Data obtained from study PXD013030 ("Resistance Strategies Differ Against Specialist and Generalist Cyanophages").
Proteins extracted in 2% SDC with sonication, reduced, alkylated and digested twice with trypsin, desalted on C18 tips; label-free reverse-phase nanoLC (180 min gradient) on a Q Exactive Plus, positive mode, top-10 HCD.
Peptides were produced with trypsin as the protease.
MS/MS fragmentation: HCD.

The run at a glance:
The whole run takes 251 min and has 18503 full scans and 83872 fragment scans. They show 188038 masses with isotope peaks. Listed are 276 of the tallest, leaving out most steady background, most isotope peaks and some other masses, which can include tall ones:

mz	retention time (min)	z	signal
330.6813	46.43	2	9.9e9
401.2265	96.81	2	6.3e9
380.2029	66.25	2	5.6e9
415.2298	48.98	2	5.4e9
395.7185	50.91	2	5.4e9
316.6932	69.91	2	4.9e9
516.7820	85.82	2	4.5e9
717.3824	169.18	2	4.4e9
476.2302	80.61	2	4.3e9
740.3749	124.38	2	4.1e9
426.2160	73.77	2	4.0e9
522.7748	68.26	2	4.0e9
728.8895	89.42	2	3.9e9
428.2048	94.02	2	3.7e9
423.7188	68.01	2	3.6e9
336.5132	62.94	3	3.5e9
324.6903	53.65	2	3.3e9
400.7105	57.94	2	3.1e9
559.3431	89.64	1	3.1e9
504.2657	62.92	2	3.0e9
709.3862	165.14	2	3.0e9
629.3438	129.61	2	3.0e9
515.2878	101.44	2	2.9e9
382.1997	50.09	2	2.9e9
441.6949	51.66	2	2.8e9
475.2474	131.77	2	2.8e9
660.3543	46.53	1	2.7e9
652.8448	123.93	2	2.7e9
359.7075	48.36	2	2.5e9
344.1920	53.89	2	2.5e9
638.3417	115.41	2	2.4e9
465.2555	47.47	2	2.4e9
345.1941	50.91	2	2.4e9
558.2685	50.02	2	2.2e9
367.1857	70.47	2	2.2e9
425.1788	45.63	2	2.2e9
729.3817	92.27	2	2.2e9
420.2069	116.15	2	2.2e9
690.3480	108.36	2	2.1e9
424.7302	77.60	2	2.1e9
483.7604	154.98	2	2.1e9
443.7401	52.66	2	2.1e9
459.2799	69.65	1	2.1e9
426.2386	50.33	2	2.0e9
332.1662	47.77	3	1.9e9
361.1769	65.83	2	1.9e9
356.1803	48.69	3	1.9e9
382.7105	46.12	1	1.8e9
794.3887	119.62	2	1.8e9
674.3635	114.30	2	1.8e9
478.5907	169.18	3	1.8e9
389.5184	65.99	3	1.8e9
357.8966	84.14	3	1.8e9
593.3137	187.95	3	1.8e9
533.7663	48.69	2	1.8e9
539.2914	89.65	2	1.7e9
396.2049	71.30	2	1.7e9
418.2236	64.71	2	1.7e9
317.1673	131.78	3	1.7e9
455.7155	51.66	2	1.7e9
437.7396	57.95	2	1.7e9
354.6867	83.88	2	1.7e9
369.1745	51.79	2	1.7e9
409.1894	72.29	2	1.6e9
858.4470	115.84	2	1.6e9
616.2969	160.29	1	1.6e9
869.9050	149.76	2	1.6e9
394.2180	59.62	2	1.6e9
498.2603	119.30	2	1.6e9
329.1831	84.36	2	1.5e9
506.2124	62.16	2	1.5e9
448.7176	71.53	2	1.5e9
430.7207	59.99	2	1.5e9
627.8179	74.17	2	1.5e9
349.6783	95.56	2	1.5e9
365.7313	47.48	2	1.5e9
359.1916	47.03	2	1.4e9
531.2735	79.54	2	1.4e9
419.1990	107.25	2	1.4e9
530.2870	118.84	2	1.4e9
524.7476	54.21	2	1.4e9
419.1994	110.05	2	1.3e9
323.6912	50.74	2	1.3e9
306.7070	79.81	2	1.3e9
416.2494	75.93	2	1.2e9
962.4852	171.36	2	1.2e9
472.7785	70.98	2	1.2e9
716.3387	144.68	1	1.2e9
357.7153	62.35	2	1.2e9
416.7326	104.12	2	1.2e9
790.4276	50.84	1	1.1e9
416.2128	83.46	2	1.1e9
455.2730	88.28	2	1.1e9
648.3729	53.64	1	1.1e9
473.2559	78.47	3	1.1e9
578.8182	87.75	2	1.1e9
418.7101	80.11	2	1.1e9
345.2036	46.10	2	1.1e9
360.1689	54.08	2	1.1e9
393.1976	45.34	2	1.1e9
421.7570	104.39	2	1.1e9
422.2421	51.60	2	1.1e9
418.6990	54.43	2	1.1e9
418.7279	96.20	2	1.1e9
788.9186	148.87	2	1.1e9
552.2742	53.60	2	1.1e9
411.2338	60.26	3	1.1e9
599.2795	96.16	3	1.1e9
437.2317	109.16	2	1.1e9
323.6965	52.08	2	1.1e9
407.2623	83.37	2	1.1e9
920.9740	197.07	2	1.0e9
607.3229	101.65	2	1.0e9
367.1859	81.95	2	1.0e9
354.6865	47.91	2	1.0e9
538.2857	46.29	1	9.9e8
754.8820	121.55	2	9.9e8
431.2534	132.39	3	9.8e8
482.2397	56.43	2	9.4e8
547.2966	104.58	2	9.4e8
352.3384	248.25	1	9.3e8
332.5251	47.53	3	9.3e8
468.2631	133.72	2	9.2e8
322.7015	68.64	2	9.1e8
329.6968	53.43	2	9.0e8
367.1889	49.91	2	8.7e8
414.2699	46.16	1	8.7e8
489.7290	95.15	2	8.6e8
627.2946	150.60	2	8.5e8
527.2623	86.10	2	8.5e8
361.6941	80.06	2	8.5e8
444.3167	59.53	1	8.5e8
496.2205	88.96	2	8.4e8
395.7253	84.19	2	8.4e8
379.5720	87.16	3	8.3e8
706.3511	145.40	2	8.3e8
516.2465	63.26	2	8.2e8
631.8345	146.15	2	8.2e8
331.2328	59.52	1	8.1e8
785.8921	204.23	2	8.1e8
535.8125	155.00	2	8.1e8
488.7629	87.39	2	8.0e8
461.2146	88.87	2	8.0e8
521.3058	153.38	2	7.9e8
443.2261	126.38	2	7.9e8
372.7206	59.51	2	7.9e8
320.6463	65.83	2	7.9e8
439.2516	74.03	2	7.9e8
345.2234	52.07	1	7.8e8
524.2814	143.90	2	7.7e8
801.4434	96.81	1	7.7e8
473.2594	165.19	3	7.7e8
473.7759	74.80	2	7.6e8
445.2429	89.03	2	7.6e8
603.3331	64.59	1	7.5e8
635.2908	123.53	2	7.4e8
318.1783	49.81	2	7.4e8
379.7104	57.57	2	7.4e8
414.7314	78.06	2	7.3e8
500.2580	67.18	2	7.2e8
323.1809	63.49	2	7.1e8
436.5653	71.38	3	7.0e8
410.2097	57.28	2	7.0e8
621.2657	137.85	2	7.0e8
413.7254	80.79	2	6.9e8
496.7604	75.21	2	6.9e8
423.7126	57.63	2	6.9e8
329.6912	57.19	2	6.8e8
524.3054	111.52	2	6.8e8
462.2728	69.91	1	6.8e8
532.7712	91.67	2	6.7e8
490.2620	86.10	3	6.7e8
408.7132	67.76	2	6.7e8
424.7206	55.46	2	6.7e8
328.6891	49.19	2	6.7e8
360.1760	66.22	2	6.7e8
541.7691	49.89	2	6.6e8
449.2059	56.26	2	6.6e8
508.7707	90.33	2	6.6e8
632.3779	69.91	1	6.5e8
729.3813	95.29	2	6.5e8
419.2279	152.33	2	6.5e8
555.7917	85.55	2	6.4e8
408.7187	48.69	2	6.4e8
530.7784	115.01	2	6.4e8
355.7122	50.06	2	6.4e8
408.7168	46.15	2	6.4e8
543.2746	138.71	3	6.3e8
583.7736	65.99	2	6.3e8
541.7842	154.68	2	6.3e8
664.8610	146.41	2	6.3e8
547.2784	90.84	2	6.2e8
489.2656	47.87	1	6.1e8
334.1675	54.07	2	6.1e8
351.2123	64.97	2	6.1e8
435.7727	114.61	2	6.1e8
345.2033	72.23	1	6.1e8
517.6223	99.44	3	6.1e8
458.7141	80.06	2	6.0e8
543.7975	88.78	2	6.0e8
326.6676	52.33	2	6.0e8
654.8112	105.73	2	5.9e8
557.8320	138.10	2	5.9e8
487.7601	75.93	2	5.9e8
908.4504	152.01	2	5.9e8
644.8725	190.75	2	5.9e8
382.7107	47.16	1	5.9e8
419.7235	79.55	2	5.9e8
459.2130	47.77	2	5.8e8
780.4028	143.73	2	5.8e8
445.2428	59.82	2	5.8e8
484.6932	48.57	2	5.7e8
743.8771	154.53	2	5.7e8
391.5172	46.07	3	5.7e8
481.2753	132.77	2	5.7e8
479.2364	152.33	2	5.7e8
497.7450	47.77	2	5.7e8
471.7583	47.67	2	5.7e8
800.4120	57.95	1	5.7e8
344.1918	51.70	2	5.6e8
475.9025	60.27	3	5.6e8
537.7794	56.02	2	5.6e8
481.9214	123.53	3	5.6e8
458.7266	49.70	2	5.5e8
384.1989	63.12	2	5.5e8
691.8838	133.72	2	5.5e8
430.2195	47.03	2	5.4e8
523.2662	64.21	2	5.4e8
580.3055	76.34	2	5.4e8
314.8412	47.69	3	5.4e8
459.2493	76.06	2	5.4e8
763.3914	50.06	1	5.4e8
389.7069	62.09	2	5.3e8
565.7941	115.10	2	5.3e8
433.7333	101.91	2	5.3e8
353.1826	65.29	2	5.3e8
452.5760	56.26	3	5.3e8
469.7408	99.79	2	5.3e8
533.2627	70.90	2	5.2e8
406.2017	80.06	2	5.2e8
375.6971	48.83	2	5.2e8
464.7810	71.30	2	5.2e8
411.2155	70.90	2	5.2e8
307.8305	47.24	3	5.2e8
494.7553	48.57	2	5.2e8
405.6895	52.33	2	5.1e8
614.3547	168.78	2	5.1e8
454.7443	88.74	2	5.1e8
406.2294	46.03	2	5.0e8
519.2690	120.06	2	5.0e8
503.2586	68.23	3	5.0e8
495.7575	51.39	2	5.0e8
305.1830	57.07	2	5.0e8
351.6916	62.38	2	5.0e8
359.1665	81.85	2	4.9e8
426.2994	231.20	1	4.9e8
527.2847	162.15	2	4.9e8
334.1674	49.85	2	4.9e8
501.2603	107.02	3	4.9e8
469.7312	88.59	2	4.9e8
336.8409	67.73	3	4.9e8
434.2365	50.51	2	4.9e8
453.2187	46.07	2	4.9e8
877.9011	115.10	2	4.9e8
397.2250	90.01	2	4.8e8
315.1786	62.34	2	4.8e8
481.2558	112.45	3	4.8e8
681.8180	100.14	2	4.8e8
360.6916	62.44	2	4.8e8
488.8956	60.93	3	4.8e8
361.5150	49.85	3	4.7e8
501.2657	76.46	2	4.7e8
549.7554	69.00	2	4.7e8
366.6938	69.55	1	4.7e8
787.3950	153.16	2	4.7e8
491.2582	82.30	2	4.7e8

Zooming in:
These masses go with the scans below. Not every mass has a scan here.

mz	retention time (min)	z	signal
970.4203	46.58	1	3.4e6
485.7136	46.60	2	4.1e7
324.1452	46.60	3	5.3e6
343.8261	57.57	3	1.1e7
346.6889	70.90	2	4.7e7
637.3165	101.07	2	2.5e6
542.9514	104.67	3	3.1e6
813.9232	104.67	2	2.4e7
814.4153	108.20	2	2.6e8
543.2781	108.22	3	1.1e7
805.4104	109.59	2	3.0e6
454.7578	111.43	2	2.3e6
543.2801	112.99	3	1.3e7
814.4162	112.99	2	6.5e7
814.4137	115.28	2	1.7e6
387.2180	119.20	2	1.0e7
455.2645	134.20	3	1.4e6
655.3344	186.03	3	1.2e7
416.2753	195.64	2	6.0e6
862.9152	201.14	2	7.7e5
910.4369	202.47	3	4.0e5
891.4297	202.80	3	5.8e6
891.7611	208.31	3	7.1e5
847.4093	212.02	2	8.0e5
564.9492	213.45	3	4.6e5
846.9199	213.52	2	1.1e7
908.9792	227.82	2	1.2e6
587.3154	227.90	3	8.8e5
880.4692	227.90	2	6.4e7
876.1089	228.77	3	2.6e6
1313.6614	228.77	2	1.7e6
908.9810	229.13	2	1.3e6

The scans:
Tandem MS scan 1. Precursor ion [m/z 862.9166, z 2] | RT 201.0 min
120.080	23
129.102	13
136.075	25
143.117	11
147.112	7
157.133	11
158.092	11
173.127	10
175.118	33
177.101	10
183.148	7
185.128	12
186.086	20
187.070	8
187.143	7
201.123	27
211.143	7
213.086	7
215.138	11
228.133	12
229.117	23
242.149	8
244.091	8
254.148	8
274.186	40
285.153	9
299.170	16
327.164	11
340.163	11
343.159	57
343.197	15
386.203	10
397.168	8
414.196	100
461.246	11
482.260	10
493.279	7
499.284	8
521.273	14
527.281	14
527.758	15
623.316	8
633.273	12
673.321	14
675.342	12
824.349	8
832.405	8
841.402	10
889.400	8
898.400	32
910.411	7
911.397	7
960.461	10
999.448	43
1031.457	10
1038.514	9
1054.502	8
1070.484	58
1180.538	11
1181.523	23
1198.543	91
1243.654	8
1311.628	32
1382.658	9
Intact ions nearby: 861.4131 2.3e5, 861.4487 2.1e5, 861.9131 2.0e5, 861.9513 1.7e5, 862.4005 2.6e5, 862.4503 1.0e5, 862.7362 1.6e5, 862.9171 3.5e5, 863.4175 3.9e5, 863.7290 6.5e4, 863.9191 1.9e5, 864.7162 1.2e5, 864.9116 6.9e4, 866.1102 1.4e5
Best candidate: DLNAIQATGW(+31.99)FSDVR
Assignment confidence: very likely
Fragment annotation: 120.08 [immonium F], 157.13 [internal-AI-CO], 158.09 [y(1)-NH3], 175.12 [y(1)], 185.13 [internal-AI], 186.09 [internal-NA], 201.12 [a(2)], 228.13 [internal-LN], 229.12 [b(2)], 242.15 [internal-IQ], 274.19 [y(2)], 299.17 [internal-LNA], 343.16 [b(3)], 386.20 [a(4)], 397.17 [b(4)-NH3], 414.20 [b(4)], 499.28 [a(5)], 527.28 [b(5)], 623.32 [y(5)], 824.35 [y(6)-NH3], 898.40 [y(7)], 999.45 [y(8)], 1070.48 [y(9)], 1180.54 [y(10)-H2O], 1181.52 [y(10)-NH3], 1198.54 [y(10)], 1311.63 [y(11)], 1382.66 [y(12)]

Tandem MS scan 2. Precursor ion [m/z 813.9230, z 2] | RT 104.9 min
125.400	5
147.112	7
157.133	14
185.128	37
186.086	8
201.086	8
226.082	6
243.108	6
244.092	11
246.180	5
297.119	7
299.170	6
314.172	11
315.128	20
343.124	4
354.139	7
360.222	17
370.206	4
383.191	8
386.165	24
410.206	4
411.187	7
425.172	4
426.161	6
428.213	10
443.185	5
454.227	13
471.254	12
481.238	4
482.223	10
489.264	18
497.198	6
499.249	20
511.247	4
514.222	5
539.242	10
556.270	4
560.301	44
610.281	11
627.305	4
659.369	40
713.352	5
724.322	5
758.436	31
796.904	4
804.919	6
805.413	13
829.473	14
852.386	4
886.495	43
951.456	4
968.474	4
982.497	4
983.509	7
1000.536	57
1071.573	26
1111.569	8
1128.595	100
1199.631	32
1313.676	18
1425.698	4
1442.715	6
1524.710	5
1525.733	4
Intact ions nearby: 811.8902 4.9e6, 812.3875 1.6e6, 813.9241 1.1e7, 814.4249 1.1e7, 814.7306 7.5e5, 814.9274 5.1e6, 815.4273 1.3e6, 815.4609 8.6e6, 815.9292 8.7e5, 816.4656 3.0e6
Best candidate: IAENAGANGAVVAENVK
Assignment confidence: near certain
Fragment annotation: 147.11 [y(1)], 157.13 [a(2)], 185.13 [b(2)], 186.09 [internal-NA], 201.09 [internal-AE], 226.08 [internal-EN-H2O], 243.11 [internal-NAG], 244.09 [internal-EN], 246.18 [y(2)], 297.12 [internal-AEN-H2O], 314.17 [b(3)], 315.13 [internal-AEN], 360.22 [y(3)], 386.17 [internal-AENA], 410.21 [b(4)-H2O], 411.19 [b(4)-NH3], 428.21 [b(4)], 471.25 [y(4)-H2O], 481.24 [b(5)-H2O], 482.22 [b(5)-NH3], 489.26 [y(4)], 499.25 [b(5)], 539.24 [b(6)-NH3], 556.27 [b(6)], 560.30 [y(5)], 610.28 [b(7)-NH3], 627.31 [b(7)], 659.37 [y(6)], 713.35 [y(15)-NH3++], 724.32 [b(8)-NH3], 758.44 [y(7)], 804.92 [parent-H2O++], 805.41 [parent-NH3++], 829.47 [y(8)], 852.39 [b(10)-NH3], 886.50 [y(9)], 951.46 [b(11)-NH3], 968.47 [b(11)], 983.51 [y(10)-NH3], 1000.54 [y(10)], 1071.57 [y(11)], 1111.57 [y(12)-NH3], 1128.60 [y(12)], 1199.63 [y(13)], 1313.68 [y(14)], 1425.70 [y(15)-NH3], 1442.72 [y(15)]

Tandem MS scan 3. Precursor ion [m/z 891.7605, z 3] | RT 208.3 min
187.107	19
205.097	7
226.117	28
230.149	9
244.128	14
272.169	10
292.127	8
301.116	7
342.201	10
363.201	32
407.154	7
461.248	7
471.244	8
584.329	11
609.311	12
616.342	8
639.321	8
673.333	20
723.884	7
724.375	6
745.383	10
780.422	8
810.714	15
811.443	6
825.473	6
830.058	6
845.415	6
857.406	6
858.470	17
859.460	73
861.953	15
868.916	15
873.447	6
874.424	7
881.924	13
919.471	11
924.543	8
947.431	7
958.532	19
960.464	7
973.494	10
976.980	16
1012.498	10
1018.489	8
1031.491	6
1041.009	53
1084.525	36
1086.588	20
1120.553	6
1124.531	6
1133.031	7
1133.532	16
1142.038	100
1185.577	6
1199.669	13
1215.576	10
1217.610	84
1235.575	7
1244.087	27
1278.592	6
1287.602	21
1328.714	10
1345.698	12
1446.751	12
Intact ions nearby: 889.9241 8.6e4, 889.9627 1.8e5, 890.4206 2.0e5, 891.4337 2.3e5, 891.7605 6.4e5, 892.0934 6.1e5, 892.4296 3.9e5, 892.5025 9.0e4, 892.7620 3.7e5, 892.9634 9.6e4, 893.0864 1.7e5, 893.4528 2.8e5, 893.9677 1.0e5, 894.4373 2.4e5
Best candidate: VSGFN(+0.98)SGADDYLTKPFDLEELQAR
Assignment confidence: near certain
Fragment annotation: 187.11 [b(2)], 205.10 [internal-GF], 226.12 [b(3)-H2O], 230.15 [internal-TK], 244.13 [b(3)], 292.13 [internal-SGF], 407.15 [internal-SGFN(+0.98)], 609.31 [y(10)++], 616.34 [y(5)], 723.88 [y(12)++], 745.38 [y(6)], 780.42 [y(13)++], 810.71 [y(21)+++], 858.47 [y(7)], 861.95 [y(14)++], 919.47 [y(15)++], 973.49 [y(8)], 976.98 [y(16)++], 1012.50 [y(17)++], 1041.01 [y(18)++], 1084.53 [y(19)++], 1120.55 [y(9)], 1133.03 [y(20)-H2O++], 1133.53 [y(20)-NH3++], 1142.04 [y(20)++], 1215.58 [y(21)++], 1217.61 [y(10)], 1235.58 [y(22)-NH3++], 1244.09 [y(22)++], 1278.59 [y(23)-H2O++], 1287.60 [y(23)++], 1345.70 [y(11)], 1446.75 [y(12)]

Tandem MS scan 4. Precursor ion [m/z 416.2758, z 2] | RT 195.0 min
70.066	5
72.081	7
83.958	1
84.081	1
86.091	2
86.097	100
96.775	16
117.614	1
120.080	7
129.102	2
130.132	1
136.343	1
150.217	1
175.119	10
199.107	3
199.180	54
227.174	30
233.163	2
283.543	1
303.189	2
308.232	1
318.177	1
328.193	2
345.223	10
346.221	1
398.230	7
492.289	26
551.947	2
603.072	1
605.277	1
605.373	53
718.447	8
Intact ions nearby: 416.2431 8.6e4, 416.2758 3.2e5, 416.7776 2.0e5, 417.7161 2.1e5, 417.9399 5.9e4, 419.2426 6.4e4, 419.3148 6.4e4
Best candidate: IILFLGR
Assignment confidence: toss-up
Other contenders: ILLFLGR [toss-up]
Fragment annotation (best match): 86.10 [immonium L/I], 120.08 [immonium F], 175.12 [y(1)], 199.18 [a(2)], 227.17 [b(2)], 303.19 [y(5)++], 318.18 [internal-FLG], 328.19 [y(3)-NH3], 345.22 [y(3)], 492.29 [y(4)], 605.37 [y(5)]

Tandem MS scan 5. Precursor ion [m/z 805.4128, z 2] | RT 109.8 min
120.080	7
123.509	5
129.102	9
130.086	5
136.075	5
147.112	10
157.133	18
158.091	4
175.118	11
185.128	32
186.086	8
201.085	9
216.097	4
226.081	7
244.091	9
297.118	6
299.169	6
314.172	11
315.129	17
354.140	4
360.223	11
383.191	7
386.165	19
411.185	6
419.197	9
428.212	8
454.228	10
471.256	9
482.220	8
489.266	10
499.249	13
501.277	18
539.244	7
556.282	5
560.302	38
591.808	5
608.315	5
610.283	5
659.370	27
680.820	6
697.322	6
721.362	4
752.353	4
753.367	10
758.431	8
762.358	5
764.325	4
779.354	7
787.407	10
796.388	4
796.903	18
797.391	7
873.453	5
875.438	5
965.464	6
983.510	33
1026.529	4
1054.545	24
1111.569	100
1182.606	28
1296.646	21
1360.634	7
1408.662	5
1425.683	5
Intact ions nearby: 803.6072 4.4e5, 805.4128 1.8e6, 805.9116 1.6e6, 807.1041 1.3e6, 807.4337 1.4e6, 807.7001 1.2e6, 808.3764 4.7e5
Compared with scan 2, this peptide measures about 17.02 Da lighter. Shared peaks include scan 2's b(4), b(5), y(1), y(3), y(4), y(5), y(6) and y(7). Shifted by that mass: scan 2's y(10) to 983.51, y(11) to 1054.55, y(12) to 1111.57, y(13) to 1182.61, y(14) to 1296.65.
Best candidate: IAENAGAN(-17.03)GAVVAENVK
Assignment confidence: likely
Fragment annotation: 129.10 [y(1)-H2O], 130.09 [y(1)-NH3], 147.11 [y(1)], 157.13 [a(2)], 158.09 [internal-NA-CO], 185.13 [b(2)], 186.09 [internal-NA], 201.09 [internal-AE], 216.10 [internal-EN-CO], 226.08 [internal-GAN(-17.03)], 244.09 [internal-EN], 297.12 [internal-AGAN(-17.03)], 314.17 [b(3)], 315.13 [internal-AEN], 360.22 [y(3)], 386.17 [internal-AENA], 411.19 [b(4)-NH3], 428.21 [b(4)], 471.26 [y(4)-H2O], 482.22 [b(5)-NH3], 489.27 [y(4)], 499.25 [b(5)], 539.24 [b(6)-NH3], 560.30 [y(5)], 591.81 [y(13)++], 610.28 [b(7)-NH3], 659.37 [y(6)], 758.43 [y(7)], 764.33 [b(9)-NH3], 796.90 [parent-NH3++], 983.51 [y(10)], 1054.55 [y(11)], 1111.57 [y(12)], 1182.61 [y(13)], 1296.65 [y(14)], 1408.66 [y(15)-NH3], 1425.68 [y(15)]

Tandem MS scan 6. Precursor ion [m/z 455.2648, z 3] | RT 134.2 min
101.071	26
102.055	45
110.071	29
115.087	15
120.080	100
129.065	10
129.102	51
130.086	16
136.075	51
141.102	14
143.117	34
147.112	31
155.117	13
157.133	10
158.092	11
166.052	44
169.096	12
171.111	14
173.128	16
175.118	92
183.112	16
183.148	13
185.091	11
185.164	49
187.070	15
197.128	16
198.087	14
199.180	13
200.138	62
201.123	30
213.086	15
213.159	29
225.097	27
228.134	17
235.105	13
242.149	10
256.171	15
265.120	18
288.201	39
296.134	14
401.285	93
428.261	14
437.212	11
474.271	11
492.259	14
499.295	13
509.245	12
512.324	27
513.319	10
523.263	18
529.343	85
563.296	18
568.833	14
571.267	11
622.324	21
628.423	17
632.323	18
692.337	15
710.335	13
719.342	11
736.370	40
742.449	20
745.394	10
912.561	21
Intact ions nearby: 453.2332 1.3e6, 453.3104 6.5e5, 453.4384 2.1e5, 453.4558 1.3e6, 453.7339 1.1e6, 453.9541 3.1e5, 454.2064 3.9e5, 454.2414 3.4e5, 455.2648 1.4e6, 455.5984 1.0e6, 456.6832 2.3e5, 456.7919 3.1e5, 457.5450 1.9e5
Best candidate: NLSHAVNVQLLR
Assignment confidence: near certain
Fragment annotation: 101.07 [immonium Q], 110.07 [immonium H], 158.09 [y(1)-NH3], 175.12 [y(1)], 200.14 [a(2)], 228.13 [b(2)], 288.20 [y(2)], 296.13 [internal-SHA], 401.29 [y(3)], 512.32 [y(4)-NH3], 523.26 [b(5)], 529.34 [y(4)], 568.83 [y(10)++], 622.32 [b(6)], 719.34 [b(7)-NH3], 736.37 [b(7)], 742.45 [y(6)], 912.56 [y(8)]

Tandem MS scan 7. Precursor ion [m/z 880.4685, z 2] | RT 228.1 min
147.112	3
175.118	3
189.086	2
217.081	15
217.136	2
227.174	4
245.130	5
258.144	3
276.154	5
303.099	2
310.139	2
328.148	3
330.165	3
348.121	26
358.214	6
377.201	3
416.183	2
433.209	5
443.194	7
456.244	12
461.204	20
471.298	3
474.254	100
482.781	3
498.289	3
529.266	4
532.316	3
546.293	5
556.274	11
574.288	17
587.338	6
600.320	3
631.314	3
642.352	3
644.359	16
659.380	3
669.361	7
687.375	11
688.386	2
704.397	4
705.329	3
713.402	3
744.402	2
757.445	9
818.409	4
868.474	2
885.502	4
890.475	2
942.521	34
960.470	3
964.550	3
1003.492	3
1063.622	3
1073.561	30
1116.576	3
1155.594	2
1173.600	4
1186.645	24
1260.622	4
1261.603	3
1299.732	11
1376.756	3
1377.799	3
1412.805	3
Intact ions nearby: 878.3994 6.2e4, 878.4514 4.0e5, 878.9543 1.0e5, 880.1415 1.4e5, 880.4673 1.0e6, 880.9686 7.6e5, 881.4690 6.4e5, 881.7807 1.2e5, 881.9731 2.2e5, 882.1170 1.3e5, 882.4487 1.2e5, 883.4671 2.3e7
Best candidate: SEMLLLMGQLGIPTEK
Assignment confidence: near certain
Fragment annotation: 147.11 [y(1)], 189.09 [a(2)], 217.08 [b(2)], 217.14 [internal-ML-CO], 227.17 [internal-LL], 245.13 [internal-ML], 258.14 [y(2)-H2O], 276.15 [y(2)], 310.14 [internal-PTE-H2O], 328.15 [internal-PTE], 348.12 [b(3)], 358.21 [internal-MLL], 377.20 [y(3)], 433.21 [a(4)], 443.19 [b(4)-H2O], 456.24 [y(4)-H2O], 461.20 [b(4)], 471.30 [internal-MLLL], 474.25 [y(4)], 546.29 [a(5)], 556.27 [b(5)-H2O], 574.29 [b(5)], 587.34 [y(5)], 644.36 [y(6)], 659.38 [a(6)], 669.36 [b(6)-H2O], 687.38 [b(6)], 757.45 [y(7)], 818.41 [b(7)], 868.47 [y(8)-NH3], 885.50 [y(8)], 942.52 [y(9)], 1003.49 [b(9)], 1073.56 [y(10)], 1116.58 [b(10)], 1155.59 [b(11)-H2O], 1173.60 [b(11)], 1186.65 [y(11)], 1299.73 [y(12)], 1412.81 [y(13)]

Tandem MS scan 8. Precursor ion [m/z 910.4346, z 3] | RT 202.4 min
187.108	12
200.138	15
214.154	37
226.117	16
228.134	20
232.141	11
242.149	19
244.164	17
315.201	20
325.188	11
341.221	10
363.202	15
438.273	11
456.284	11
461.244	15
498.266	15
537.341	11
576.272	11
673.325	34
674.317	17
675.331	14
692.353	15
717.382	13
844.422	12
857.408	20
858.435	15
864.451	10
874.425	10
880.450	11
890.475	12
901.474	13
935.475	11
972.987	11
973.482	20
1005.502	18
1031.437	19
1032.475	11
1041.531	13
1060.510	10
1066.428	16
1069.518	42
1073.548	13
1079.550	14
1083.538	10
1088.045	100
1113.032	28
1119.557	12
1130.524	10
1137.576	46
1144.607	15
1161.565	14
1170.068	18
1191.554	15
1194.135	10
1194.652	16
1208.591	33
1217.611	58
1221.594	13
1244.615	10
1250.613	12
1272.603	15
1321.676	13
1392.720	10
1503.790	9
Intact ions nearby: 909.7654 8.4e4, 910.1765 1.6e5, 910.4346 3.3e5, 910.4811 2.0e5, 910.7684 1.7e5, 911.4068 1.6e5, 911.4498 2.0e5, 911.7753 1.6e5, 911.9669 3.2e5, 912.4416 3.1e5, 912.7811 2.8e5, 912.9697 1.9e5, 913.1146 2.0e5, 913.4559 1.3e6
Best candidate: VSGFNSGADDYLTK(+57.02)PFDLEELQAR
Assignment confidence: toss-up
Fragment annotation: 187.11 [b(2)], 226.12 [b(3)-H2O], 890.48 [y(14)++], 973.48 [y(8)], 1005.50 [y(16)++], 1060.51 [y(18)-H2O++], 1069.52 [y(18)++], 1113.03 [y(19)++], 1161.57 [y(20)-NH3++], 1170.07 [y(20)++], 1217.61 [y(10)], 1503.79 [y(12)]

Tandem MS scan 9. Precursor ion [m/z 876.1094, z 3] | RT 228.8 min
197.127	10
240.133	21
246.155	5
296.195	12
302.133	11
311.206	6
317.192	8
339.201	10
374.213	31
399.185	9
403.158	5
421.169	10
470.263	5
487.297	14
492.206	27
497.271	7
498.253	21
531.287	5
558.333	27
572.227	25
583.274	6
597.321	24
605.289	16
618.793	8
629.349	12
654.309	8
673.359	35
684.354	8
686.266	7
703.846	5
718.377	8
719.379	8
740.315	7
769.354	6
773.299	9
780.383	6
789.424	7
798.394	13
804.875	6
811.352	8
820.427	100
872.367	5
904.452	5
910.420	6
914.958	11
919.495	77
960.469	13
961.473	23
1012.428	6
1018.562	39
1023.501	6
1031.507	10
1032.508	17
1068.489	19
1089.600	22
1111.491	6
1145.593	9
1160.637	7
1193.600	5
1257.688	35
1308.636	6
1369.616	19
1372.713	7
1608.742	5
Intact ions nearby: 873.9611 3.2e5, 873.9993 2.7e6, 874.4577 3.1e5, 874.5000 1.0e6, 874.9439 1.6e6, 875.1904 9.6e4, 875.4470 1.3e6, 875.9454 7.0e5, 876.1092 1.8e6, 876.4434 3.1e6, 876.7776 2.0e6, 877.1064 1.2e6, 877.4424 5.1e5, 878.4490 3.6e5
Best candidate: SDVPVVSNPSSNADPAAVVFDAIGAAR
Assignment confidence: near certain
Fragment annotation: 197.13 [internal-VP], 240.13 [internal-PAA], 246.16 [y(2)], 296.20 [internal-VPV], 302.13 [b(3)], 317.19 [y(3)], 339.20 [internal-PAAV], 374.21 [y(4)], 399.19 [b(4)], 487.30 [y(5)], 497.27 [internal-PVVSN], 498.25 [b(5)], 558.33 [y(6)], 572.23 [internal-PSSNAD], 597.32 [b(6)], 629.35 [y(13)++], 673.36 [y(7)], 684.35 [b(7)], 780.38 [b(8)-H2O], 798.39 [b(8)], 820.43 [y(8)], 914.96 [y(19)++], 919.50 [y(9)], 1018.56 [y(10)], 1089.60 [y(11)], 1160.64 [y(12)], 1257.69 [y(13)], 1369.62 [b(14)], 1372.71 [y(14)], 1608.74 [b(17)]

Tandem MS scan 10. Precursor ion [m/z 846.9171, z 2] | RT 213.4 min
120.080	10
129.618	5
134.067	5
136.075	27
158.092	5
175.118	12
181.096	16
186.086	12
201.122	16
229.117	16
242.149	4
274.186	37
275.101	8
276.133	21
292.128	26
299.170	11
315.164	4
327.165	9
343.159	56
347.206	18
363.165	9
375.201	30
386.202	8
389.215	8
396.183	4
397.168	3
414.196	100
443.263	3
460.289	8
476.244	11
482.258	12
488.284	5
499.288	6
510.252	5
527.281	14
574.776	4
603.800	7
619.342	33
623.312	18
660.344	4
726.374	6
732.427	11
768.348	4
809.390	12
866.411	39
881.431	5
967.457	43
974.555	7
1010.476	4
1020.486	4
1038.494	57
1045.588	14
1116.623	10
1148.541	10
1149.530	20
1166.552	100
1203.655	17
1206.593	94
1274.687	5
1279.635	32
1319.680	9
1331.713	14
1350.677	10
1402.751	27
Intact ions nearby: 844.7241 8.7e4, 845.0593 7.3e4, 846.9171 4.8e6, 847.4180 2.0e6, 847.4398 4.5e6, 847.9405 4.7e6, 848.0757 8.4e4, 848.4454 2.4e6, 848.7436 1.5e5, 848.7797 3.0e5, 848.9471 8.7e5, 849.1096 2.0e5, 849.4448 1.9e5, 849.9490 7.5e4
Against scan 1, this peptide measures about 32.00 Da lighter. Recurring here: that scan's b(2), b(3), b(4), b(5), y(1), y(2) and y(5). Moved by the same mass: scan 1's y(7) to 866.41, y(8) to 967.46, y(9) to 1038.49, y(10) to 1166.55, y(11) to 1279.64.
Best candidate: DLNAIQATGWFSDVR
Assignment confidence: near certain
Fragment annotation: 120.08 [immonium F], 158.09 [y(1)-NH3], 175.12 [y(1)], 186.09 [internal-NA], 201.12 [a(2)], 229.12 [b(2)], 242.15 [internal-IQ], 274.19 [y(2)], 299.17 [internal-LNA], 315.16 [a(3)], 343.16 [b(3)], 386.20 [a(4)], 389.22 [y(3)], 396.18 [b(4)-H2O], 397.17 [b(4)-NH3], 414.20 [b(4)], 476.24 [y(4)], 499.29 [a(5)], 510.25 [b(5)-NH3], 527.28 [b(5)], 574.78 [y(10)-H2O++], 623.31 [y(5)], 726.37 [b(7)], 809.39 [y(6)], 866.41 [y(7)], 967.46 [y(8)], 1020.49 [y(9)-H2O], 1038.49 [y(9)], 1148.54 [y(10)-H2O], 1149.53 [y(10)-NH3], 1166.55 [y(10)], 1279.64 [y(11)], 1350.68 [y(12)]
Likely also present: YQAGASAAEILPDFLK, charge 2, m/z 847.44; its peaks: 292.13 [b(2)], 363.17 [b(3)], 619.34 [y(5)], 732.43 [y(6)], 974.56 [y(8)], 1045.59 [y(9)], 1116.62 [y(10)], 1203.66 [y(11)], 1274.69 [y(12)], 1331.71 [y(13)], 1402.75 [y(14)]

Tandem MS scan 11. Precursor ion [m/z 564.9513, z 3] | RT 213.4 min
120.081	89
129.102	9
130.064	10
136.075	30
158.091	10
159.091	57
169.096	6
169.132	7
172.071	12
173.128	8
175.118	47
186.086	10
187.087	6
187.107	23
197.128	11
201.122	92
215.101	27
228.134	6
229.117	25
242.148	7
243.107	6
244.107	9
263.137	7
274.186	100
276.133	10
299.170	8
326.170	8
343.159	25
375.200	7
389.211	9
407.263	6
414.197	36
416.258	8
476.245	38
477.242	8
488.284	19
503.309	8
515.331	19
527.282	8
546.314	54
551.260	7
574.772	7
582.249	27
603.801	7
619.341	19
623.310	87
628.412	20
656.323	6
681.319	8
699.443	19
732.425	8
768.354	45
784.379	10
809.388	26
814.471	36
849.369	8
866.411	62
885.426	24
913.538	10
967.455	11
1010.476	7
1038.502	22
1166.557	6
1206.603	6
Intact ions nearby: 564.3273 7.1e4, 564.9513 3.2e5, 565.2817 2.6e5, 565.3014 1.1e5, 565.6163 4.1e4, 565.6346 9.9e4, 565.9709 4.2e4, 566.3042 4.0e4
Same neutral mass as scan 10, at another charge and at about the same time. Recurring here: that scan's y(3), y(4), y(5), y(6), y(7), y(8), y(9) and y(10).
Best candidate: DLNAIQATGWFSDVR
Assignment confidence: near certain
Fragment annotation: 120.08 [immonium F], 158.09 [y(1)-NH3], 159.09 [immonium W], 175.12 [y(1)], 186.09 [internal-NA], 187.11 [internal-DV-CO], 201.12 [a(2)], 215.10 [internal-DV], 228.13 [internal-LN], 229.12 [b(2)], 242.15 [internal-IQ], 244.11 [internal-GW], 274.19 [y(2)], 299.17 [internal-LNA], 343.16 [b(3)], 389.21 [y(3)], 414.20 [b(4)], 476.25 [y(4)], 527.28 [b(5)], 574.77 [y(10)-H2O++], 623.31 [y(5)], 809.39 [y(6)], 866.41 [y(7)], 967.46 [y(8)], 1038.50 [y(9)], 1166.56 [y(10)]

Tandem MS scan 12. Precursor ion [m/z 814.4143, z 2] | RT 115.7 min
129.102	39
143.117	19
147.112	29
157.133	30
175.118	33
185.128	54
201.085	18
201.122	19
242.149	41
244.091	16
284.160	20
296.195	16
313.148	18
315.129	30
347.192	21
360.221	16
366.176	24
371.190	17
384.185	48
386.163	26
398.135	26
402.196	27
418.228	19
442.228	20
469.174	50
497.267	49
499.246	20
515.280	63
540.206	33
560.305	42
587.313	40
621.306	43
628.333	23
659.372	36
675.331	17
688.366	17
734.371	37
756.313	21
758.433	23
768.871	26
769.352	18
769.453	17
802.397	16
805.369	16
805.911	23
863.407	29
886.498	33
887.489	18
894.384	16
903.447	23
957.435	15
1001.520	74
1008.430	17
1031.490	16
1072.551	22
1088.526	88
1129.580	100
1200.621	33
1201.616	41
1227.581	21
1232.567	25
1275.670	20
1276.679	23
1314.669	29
Against scan 2, this peptide measures about 0.98 Da heavier. Shared peaks include that scan's b(2), b(5), y(1), y(3), y(5), y(6), y(7) and y(9). Shifted by that mass: scan 2's y(10) to 1001.52, y(11) to 1072.55, y(12) to 1129.58, y(13) to 1200.62, y(14) to 1314.67.
Best candidate: IAENAGAN(+0.98)GAVVAENVK
Assignment confidence: near certain
Fragment annotation: 129.10 [y(1)-H2O], 147.11 [y(1)], 157.13 [a(2)], 185.13 [b(2)], 244.09 [internal-GAN(+0.98)], 315.13 [internal-AEN], 360.22 [y(3)], 386.16 [internal-AENA], 499.25 [b(5)], 560.31 [y(5)], 659.37 [y(6)], 758.43 [y(7)], 805.91 [parent-NH3++], 886.50 [y(9)], 1001.52 [y(10)], 1072.55 [y(11)], 1129.58 [y(12)], 1200.62 [y(13)], 1201.62 [y(13) isotope], 1314.67 [y(14)]

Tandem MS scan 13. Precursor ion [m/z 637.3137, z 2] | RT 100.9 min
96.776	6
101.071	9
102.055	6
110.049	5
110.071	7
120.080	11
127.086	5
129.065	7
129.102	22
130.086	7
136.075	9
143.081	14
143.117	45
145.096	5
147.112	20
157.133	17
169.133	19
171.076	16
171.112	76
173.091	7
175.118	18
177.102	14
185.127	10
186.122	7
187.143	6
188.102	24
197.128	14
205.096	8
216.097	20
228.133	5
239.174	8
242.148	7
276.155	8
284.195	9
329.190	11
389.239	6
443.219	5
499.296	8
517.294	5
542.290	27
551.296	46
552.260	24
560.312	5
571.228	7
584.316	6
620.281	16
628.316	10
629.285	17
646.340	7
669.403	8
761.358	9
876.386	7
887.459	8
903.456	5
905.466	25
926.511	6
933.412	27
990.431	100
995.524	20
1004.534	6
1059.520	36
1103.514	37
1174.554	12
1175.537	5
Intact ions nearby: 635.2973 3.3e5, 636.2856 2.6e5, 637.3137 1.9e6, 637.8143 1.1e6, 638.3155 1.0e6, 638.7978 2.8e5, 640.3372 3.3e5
Best candidate: VALGGDDEQLEK
Assignment confidence: near certain
Fragment annotation: 101.07 [immonium Q], 102.06 [immonium E], 129.10 [y(1)-H2O], 130.09 [y(1)-NH3], 143.12 [a(2)], 147.11 [y(1)], 157.13 [internal-AL-CO], 171.11 [b(2)], 185.13 [internal-AL], 228.13 [internal-LGG], 242.15 [internal-QL], 276.16 [y(2)], 284.20 [b(3)], 389.24 [y(3)], 517.29 [y(4)], 552.26 [y(10)++], 628.32 [parent-H2O++], 646.34 [y(5)], 761.36 [y(6)], 876.39 [y(7)], 933.41 [y(8)], 990.43 [y(9)], 1103.51 [y(10)], 1174.55 [y(11)]

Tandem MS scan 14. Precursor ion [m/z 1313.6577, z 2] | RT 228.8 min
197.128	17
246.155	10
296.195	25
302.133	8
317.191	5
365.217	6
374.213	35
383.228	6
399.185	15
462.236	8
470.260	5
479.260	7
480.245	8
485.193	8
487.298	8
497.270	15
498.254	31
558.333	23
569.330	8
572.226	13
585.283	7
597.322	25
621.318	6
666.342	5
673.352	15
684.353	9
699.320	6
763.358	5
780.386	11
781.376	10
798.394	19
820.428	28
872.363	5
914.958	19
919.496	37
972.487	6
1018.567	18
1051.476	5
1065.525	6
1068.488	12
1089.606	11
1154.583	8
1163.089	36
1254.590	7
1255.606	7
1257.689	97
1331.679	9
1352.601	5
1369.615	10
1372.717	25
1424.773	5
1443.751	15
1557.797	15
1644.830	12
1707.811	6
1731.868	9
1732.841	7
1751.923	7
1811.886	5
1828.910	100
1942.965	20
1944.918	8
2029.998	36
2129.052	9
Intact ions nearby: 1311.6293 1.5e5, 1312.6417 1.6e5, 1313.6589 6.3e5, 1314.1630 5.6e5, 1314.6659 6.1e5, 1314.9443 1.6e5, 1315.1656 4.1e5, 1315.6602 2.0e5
Same neutral mass as scan 9, at another charge and at about the same time. The peaks in common include that scan's y(6), y(8), y(9), y(10), y(11), y(13), y(14) and y(19)++.
Best candidate: SDVPVVSNPSSNADPAAVVFDAIGAAR
Assignment confidence: near certain
Fragment annotation: 197.13 [internal-VP], 246.16 [y(2)], 296.20 [internal-VPV], 302.13 [b(3)], 317.19 [y(3)], 374.21 [y(4)], 383.23 [internal-PVVS], 399.19 [b(4)], 470.26 [a(5)], 480.25 [b(5)-H2O], 487.30 [y(5)], 497.27 [internal-PVVSN], 498.25 [b(5)], 558.33 [y(6)], 569.33 [a(6)], 572.23 [internal-PSSNAD], 597.32 [b(6)], 666.34 [b(7)-H2O], 684.35 [b(7)], 780.39 [b(8)-H2O], 781.38 [b(8)-NH3], 798.39 [b(8)], 820.43 [y(8)], 914.96 [y(19)++], 919.50 [y(9)], 1018.57 [y(10)], 1089.61 [y(11)], 1154.58 [y(24)-NH3++], 1163.09 [y(24)++], 1254.59 [b(13)], 1257.69 [y(13)], 1352.60 [b(14)-NH3], 1369.62 [b(14)], 1372.72 [y(14)], 1443.75 [y(15)], 1557.80 [y(16)], 1644.83 [y(17)], 1707.81 [b(18)], 1731.87 [y(18)], 1811.89 [y(19)-NH3], 1828.91 [y(19)], 1942.97 [y(20)], 2030.00 [y(21)], 2129.05 [y(22)]

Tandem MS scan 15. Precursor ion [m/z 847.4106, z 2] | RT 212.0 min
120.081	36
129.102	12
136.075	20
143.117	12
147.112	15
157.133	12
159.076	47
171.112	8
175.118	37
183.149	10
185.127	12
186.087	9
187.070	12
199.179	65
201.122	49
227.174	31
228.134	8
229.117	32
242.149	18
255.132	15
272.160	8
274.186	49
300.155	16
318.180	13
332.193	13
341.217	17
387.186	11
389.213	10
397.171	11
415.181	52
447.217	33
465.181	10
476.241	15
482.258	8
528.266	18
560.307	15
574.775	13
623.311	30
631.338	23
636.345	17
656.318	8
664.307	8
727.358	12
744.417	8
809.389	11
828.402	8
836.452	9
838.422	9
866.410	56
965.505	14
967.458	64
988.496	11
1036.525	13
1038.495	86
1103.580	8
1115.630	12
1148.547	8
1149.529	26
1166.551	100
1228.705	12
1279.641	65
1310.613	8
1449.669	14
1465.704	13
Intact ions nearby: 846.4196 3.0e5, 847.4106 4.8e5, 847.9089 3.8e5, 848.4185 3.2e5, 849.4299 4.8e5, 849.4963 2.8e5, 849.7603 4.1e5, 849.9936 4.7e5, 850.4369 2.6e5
Relative to scan 11, the neutral mass is about 0.97 Da heavier. Recurring here: that scan's y(3), y(4), y(5), y(6), y(7), y(8), y(9) and y(10). Moved by the same mass: scan 11's b(4) to 415.18, b(5) to 528.27.
Best candidate: DLN(+0.98)AIQATGWFSDVR
Assignment confidence: near certain
Fragment annotation: 120.08 [immonium F], 157.13 [internal-AI-CO], 159.08 [internal-TG], 175.12 [y(1)], 185.13 [internal-AI], 187.07 [internal-N(+0.98)A], 201.12 [a(2)], 229.12 [b(2)], 242.15 [internal-IQ], 274.19 [y(2)], 300.16 [internal-LN(+0.98)A], 387.19 [a(4)], 389.21 [y(3)], 397.17 [b(4)-H2O], 415.18 [b(4)], 476.24 [y(4)], 528.27 [b(5)], 574.78 [y(10)-H2O++], 623.31 [y(5)], 656.32 [b(6)], 727.36 [b(7)], 809.39 [y(6)], 828.40 [b(8)], 866.41 [y(7)], 967.46 [y(8)], 1038.50 [y(9)], 1148.55 [y(10)-H2O], 1149.53 [y(10)-NH3], 1166.55 [y(10)], 1279.64 [y(11)], 1465.70 [y(13)]

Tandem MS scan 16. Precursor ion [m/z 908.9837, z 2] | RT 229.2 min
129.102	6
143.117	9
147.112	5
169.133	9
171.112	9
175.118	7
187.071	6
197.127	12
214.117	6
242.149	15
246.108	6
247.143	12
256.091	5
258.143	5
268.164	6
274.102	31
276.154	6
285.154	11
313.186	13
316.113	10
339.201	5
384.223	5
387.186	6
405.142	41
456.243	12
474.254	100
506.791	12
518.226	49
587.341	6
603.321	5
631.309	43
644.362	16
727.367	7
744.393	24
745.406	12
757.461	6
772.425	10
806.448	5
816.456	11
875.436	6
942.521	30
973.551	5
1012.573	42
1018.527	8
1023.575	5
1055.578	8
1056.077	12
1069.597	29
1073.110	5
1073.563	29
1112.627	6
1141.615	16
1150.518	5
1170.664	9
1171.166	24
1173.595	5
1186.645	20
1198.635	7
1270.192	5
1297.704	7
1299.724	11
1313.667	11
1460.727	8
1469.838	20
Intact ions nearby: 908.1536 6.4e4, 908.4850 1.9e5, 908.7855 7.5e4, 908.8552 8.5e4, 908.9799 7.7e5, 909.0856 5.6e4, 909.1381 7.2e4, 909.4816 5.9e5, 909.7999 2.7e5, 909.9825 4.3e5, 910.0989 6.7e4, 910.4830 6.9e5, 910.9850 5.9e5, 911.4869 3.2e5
Relative to scan 7, the neutral mass is about 57.03 Da heavier. Recurring here: that scan's y(2), y(4), y(5), y(6), y(9), y(10), y(11) and y(12). Shifted by that mass: scan 7's b(3) to 405.14, b(4) to 518.23, b(5) to 631.31, b(6) to 744.39, b(7) to 875.44.
Best candidate: (+57.02)-SEMLLLMGQLGIPTEK
Assignment confidence: likely
Fragment annotation: 129.10 [y(1)-H2O], 143.12 [internal-LG-CO], 147.11 [y(1)], 171.11 [internal-LG], 242.15 [internal-QL], 246.11 [a(2)], 256.09 [b(2)-H2O], 258.14 [y(2)-H2O], 268.16 [internal-GIP], 274.10 [b(2)], 276.15 [y(2)], 405.14 [b(3)], 456.24 [y(4)-H2O], 474.25 [y(4)], 518.23 [b(4)], 587.34 [y(5)], 631.31 [b(5)], 644.36 [y(6)], 744.39 [b(6)], 772.43 [y(14)++], 875.44 [b(7)], 942.52 [y(9)], 1073.56 [y(10)], 1173.60 [b(10)], 1186.65 [y(11)], 1299.72 [y(12)]

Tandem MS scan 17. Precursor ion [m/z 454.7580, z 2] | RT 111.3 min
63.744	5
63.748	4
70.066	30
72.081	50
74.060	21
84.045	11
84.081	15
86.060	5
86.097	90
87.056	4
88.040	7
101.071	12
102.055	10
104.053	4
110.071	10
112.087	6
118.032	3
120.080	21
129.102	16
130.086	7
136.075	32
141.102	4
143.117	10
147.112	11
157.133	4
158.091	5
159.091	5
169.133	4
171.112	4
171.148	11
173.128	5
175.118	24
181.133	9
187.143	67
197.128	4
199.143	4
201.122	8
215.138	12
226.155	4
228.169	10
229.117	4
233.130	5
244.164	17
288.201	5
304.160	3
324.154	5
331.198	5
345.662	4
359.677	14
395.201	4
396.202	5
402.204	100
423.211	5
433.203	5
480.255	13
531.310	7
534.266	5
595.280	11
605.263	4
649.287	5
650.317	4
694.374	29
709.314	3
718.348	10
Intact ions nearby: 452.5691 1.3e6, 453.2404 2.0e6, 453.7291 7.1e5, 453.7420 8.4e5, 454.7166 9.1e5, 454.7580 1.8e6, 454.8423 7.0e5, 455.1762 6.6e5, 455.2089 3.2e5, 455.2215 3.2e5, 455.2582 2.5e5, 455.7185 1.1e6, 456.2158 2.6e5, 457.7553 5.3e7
Best candidate: TLYSLSPK
Assignment confidence: very likely
Fragment annotation: 70.07 [immonium P], 74.06 [a(1)], 84.08 [immonium K-NH3], 86.10 [immonium L/I], 129.10 [y(1)-H2O], 130.09 [y(1)-NH3], 136.08 [immonium Y], 147.11 [y(1)], 187.14 [a(2)], 197.13 [b(2)-H2O], 215.14 [b(2)], 226.16 [y(2)-H2O], 244.16 [y(2)], 331.20 [y(3)], 531.31 [y(5)], 694.37 [y(6)]

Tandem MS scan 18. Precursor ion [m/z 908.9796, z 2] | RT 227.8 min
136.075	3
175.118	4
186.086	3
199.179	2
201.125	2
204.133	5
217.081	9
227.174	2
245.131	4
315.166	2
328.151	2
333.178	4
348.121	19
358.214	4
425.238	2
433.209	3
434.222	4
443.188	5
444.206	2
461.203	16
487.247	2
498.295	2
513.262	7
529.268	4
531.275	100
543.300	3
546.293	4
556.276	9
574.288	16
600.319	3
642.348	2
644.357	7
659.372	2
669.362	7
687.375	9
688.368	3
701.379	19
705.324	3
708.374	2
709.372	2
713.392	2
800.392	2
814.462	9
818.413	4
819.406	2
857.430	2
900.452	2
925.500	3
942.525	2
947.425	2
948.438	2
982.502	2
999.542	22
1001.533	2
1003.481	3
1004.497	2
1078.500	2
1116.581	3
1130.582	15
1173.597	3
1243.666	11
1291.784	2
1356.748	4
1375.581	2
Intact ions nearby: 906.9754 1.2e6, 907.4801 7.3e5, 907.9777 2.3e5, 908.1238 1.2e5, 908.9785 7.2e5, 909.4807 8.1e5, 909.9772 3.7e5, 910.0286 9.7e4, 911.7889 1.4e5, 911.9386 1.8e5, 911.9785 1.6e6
Against scan 7, this peptide measures about 57.02 Da heavier. Recurring here: scan 7's b(3), b(4), b(5), b(6), b(7), b(9), b(10) and b(11). Moved by the same mass: that scan's y(1) to 204.13, y(2) to 333.18, y(3) to 434.22, y(4) to 531.28, y(5) to 644.36.
Best candidate: SEMLLLMGQLGIPTEK(+57.02)
Assignment confidence: likely
Other contenders: SEMLLLMGQLGIPTE(+57.02)K [long shot]
Fragment annotation (best match): 186.09 [internal-GQ], 199.18 [internal-LL-CO], 204.13 [y(1)], 217.08 [b(2)], 227.17 [internal-LL], 245.13 [internal-ML], 315.17 [y(2)-H2O], 328.15 [internal-PTE], 333.18 [y(2)], 348.12 [b(3)], 358.21 [internal-MLL], 433.21 [a(4)], 434.22 [y(3)], 443.19 [b(4)-H2O], 461.20 [b(4)], 513.26 [y(4)-H2O], 531.28 [y(4)], 546.29 [a(5)], 556.28 [b(5)-H2O], 574.29 [b(5)], 644.36 [y(5)], 659.37 [a(6)], 669.36 [b(6)-H2O], 687.38 [b(6)], 701.38 [y(6)], 800.39 [b(7)-H2O], 814.46 [y(7)], 818.41 [b(7)], 857.43 [b(8)-H2O], 925.50 [y(8)-NH3], 942.53 [y(8)], 999.54 [y(9)], 1003.48 [b(9)], 1116.58 [b(10)], 1130.58 [y(10)], 1173.60 [b(11)], 1243.67 [y(11)], 1356.75 [y(12)]

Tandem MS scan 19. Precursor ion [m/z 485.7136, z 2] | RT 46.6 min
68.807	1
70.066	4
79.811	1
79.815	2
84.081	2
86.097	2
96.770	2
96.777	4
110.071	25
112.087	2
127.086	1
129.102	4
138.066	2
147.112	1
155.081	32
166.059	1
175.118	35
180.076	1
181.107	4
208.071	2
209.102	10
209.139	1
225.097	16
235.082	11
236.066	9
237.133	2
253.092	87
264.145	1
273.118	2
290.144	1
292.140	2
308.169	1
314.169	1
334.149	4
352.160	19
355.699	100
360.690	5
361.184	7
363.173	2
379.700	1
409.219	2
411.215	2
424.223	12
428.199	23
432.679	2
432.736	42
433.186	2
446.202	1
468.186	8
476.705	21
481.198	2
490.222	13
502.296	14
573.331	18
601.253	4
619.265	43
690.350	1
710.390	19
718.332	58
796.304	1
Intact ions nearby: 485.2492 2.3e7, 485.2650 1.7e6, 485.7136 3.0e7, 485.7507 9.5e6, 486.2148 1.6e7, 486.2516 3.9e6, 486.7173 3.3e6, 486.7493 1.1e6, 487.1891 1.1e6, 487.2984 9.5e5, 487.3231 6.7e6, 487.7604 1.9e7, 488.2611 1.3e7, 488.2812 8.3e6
Best candidate: DHVEEADR
Assignment confidence: near certain
Fragment annotation: 110.07 [immonium H], 112.09 [immonium R-NH3], 175.12 [y(1)], 209.14 [internal-HV-CO], 225.10 [a(2)], 235.08 [b(2)-H2O], 237.13 [internal-HV], 253.09 [b(2)], 273.12 [y(2)-NH3], 290.14 [y(2)], 334.15 [b(3)-H2O], 352.16 [b(3)], 361.18 [y(3)], 428.20 [y(7)++], 476.71 [parent-H2O++], 481.20 [b(4)], 490.22 [y(4)], 601.25 [y(5)-H2O], 619.27 [y(5)], 718.33 [y(6)], 796.30 [b(7)]

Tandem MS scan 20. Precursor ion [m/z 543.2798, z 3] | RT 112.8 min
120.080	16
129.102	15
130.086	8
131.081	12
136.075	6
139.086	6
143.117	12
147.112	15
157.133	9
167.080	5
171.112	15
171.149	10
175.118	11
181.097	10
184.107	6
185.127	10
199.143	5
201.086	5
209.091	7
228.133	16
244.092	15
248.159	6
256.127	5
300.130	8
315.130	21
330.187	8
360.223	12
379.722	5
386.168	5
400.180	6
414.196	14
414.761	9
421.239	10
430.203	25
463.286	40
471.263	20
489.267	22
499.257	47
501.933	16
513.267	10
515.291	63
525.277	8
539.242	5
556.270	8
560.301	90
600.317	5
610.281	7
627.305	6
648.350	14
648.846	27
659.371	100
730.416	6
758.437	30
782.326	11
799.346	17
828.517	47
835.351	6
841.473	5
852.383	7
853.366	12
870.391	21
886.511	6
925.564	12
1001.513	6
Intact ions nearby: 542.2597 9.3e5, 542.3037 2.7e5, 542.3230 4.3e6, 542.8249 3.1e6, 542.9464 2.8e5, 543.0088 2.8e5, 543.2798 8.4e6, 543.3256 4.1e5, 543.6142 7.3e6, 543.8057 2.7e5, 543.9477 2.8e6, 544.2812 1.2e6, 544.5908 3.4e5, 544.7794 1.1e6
The same neutral mass as scan 12, at another charge, but 3 min earlier. The peaks in common include that scan's b(2), y(1), y(3), y(5), y(6), y(7) and y(10).
Best candidate: IAENAGAN(+0.98)GAVVAENVK
Assignment confidence: very likely
Fragment annotation: 129.10 [y(1)-H2O], 130.09 [y(1)-NH3], 143.12 [internal-AV-CO], 147.11 [y(1)], 157.13 [a(2)], 171.11 [internal-AV], 171.15 [internal-VV-CO], 185.13 [b(2)], 199.14 [internal-VV], 201.09 [internal-AE], 228.13 [internal-GAV], 244.09 [internal-EN], 315.13 [internal-AEN], 330.19 [y(6)++], 360.22 [y(3)], 379.72 [y(7)++], 386.17 [internal-AENA], 414.20 [internal-VAEN], 489.27 [y(4)], 539.24 [b(6)-NH3], 556.27 [b(6)], 560.30 [y(5)], 610.28 [b(7)-NH3], 627.31 [b(7)], 659.37 [y(6)], 758.44 [y(7)], 782.33 [b(9)-NH3], 799.35 [b(9)], 852.38 [b(10)-H2O], 853.37 [b(10)-NH3], 870.39 [b(10)], 1001.51 [y(10)]

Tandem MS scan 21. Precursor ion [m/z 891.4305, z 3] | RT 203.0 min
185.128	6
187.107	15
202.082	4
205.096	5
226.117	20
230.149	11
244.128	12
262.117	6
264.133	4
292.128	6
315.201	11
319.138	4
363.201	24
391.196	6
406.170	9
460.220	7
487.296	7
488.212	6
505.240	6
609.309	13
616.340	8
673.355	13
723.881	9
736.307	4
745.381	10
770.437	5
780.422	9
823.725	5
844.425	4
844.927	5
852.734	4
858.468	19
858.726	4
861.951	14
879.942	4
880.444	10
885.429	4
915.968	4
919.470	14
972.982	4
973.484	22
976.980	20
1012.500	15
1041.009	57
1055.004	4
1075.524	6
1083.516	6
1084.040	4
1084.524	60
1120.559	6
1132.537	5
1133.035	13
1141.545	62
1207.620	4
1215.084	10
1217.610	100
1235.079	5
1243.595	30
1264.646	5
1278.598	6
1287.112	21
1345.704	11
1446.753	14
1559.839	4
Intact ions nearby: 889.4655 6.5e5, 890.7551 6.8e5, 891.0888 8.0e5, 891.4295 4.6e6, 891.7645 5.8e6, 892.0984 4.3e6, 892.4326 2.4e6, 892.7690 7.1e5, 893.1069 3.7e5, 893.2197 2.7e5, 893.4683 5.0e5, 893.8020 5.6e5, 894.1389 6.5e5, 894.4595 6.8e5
Against scan 3, the neutral mass is about 0.99 Da lighter. The peaks in common include that scan's y(12)++, y(13)++, y(14)++, y(15)++, y(16)++, y(17)++, y(18)++ and y(19)++. Shifted by that mass, divided by the ion's charge: scan 3's y(20)++ to 1141.55, y(21)++ to 1215.08, y(22)++ to 1243.60, y(23)++ to 1287.11.
Best candidate: VSGFNSGADDYLTKPFDLEELQAR
Assignment confidence: near certain
Fragment annotation: 187.11 [b(2)], 202.08 [internal-NS], 205.10 [internal-GF], 226.12 [b(3)-H2O], 230.15 [internal-TK], 244.13 [b(3)], 262.12 [internal-FN], 292.13 [internal-SGF], 319.14 [internal-GFN], 363.20 [a(4)], 391.20 [b(4)], 406.17 [internal-SGFN], 487.30 [y(4)], 488.21 [b(5)-NH3], 505.24 [b(5)], 609.31 [y(10)++], 616.34 [y(5)], 673.36 [y(11)++], 723.88 [y(12)++], 745.38 [y(6)], 780.42 [y(13)++], 858.47 [y(7)], 861.95 [y(14)++], 885.43 [parent-H2O+++], 919.47 [y(15)++], 973.48 [y(8)], 976.98 [y(16)++], 1012.50 [y(17)++], 1041.01 [y(18)++], 1075.52 [y(19)-H2O++], 1084.52 [y(19)++], 1120.56 [y(9)], 1132.54 [y(20)-H2O++], 1133.04 [y(20)-NH3++], 1141.55 [y(20)++], 1215.08 [y(21)++], 1217.61 [y(10)], 1235.08 [y(22)-NH3++], 1243.60 [y(22)++], 1278.60 [y(23)-NH3++], 1287.11 [y(23)++], 1345.70 [y(11)], 1446.75 [y(12)], 1559.84 [y(13)]

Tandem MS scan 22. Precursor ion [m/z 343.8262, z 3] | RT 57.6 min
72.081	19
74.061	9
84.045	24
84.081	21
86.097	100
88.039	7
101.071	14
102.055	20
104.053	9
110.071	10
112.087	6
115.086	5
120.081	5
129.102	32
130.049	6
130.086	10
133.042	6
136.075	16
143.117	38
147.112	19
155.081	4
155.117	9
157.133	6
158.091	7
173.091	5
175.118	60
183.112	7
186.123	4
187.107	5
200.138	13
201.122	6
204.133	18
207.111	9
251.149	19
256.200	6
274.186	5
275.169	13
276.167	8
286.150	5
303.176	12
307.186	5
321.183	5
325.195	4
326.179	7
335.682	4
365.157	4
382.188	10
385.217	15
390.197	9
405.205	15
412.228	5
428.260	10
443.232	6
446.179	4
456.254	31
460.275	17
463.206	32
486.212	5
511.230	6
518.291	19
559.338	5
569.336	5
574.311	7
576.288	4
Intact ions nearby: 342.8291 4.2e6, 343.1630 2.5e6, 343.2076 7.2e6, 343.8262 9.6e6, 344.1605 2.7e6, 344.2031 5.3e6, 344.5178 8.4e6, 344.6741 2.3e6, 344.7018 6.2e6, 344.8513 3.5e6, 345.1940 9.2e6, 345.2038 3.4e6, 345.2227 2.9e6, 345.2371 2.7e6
Best candidate: LHMEEDAGK
Assignment confidence: near certain
Fragment annotation: 74.06 [y(1)++], 84.05 [immonium E-H2O], 84.08 [immonium K-NH3], 86.10 [immonium L/I], 88.04 [immonium D], 102.06 [immonium E], 104.05 [immonium M], 110.07 [immonium H], 129.10 [y(1)-H2O], 130.09 [y(1)-NH3], 147.11 [y(1)], 186.12 [y(2)-H2O], 187.11 [y(2)-NH3], 204.13 [y(2)], 251.15 [b(2)], 275.17 [y(3)], 382.19 [b(3)], 390.20 [y(4)], 511.23 [b(4)]
Likely also present: RVEALC(+57.02)QR, charge 3, m/z 344.52; its peaks: 175.12 [y(1)], 303.18 [y(2)], 385.22 [b(3)], 456.25 [b(4)], 463.21 [y(3)], 569.34 [b(5)], 576.29 [y(4)]

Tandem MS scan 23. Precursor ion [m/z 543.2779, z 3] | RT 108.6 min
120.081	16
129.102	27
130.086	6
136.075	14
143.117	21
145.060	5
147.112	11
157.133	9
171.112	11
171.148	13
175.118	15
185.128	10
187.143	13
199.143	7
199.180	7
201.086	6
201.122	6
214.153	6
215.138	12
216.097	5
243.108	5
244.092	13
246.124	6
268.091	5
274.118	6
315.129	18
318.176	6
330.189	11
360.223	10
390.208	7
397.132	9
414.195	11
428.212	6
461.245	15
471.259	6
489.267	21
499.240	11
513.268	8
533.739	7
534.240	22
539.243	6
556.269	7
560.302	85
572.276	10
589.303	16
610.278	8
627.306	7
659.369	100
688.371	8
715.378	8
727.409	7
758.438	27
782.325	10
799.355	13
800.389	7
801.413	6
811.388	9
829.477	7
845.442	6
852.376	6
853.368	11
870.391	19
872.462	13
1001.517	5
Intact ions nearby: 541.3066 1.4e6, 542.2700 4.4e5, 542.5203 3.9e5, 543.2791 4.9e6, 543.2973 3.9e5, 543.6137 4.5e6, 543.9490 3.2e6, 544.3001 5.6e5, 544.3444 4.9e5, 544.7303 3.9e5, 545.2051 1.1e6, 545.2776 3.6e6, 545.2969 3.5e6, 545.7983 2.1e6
Same neutral mass as scan 12, at another charge, but 7 min earlier. Recurring here: that scan's b(2), y(1), y(3), y(5), y(6), y(7) and y(10).
Best candidate: IAENAGAN(+0.98)GAVVAENVK
Assignment confidence: very likely
Fragment annotation: 129.10 [y(1)-H2O], 130.09 [y(1)-NH3], 143.12 [internal-AV-CO], 147.11 [y(1)], 157.13 [a(2)], 171.11 [internal-AV], 171.15 [internal-VV-CO], 185.13 [b(2)], 199.14 [internal-VV], 201.09 [internal-AE], 216.10 [internal-EN-CO], 243.11 [internal-NAG], 244.09 [internal-EN], 315.13 [internal-AEN], 330.19 [y(6)++], 360.22 [y(3)], 414.20 [internal-VAEN], 428.21 [b(4)], 471.26 [y(4)-H2O], 489.27 [y(4)], 539.24 [b(6)-NH3], 556.27 [b(6)], 560.30 [y(5)], 610.28 [b(7)-NH3], 627.31 [b(7)], 659.37 [y(6)], 758.44 [y(7)], 782.33 [b(9)-NH3], 799.36 [b(9)], 829.48 [y(8)], 852.38 [b(10)-H2O], 853.37 [b(10)-NH3], 870.39 [b(10)], 1001.52 [y(10)]

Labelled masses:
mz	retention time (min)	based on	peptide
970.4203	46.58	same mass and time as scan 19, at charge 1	DHVEEADR
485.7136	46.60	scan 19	DHVEEADR
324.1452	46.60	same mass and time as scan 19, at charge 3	DHVEEADR
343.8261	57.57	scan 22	LHMEEDAGK
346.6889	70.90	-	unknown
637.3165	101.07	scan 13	VALGGDDEQLEK
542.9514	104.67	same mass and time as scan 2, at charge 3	IAENAGANGAVVAENVK
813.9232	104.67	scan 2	IAENAGANGAVVAENVK
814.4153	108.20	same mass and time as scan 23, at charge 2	IAENAGAN(+0.98)GAVVAENVK
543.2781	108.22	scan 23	IAENAGAN(+0.98)GAVVAENVK
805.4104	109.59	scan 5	IAENAGAN(-17.03)GAVVAENVK (uncertain)
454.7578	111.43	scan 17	TLYSLSPK
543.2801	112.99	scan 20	IAENAGAN(+0.98)GAVVAENVK
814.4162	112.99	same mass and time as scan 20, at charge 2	IAENAGAN(+0.98)GAVVAENVK
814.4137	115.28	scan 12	IAENAGAN(+0.98)GAVVAENVK
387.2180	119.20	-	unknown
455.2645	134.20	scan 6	NLSHAVNVQLLR
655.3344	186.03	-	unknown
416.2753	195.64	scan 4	IILFLGR (I or L uncertain)
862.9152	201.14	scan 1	DLNAIQATGW(+31.99)FSDVR
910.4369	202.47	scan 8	VSGFNSGADDYLTK(+57.02)PFDLEELQAR (only a guess)
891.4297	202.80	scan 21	VSGFNSGADDYLTKPFDLEELQAR
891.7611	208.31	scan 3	VSGFN(+0.98)SGADDYLTKPFDLEELQAR
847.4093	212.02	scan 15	DLN(+0.98)AIQATGWFSDVR
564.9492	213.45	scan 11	DLNAIQATGWFSDVR
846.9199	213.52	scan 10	DLNAIQATGWFSDVR
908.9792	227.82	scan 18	SEMLLLMGQLGIPTEK(+57.02) (uncertain)
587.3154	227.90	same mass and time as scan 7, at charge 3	SEMLLLMGQLGIPTEK
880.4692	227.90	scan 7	SEMLLLMGQLGIPTEK
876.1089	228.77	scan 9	SDVPVVSNPSSNADPAAVVFDAIGAAR
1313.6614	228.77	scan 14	SDVPVVSNPSSNADPAAVVFDAIGAAR
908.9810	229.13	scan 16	(+57.02)-SEMLLLMGQLGIPTEK (uncertain)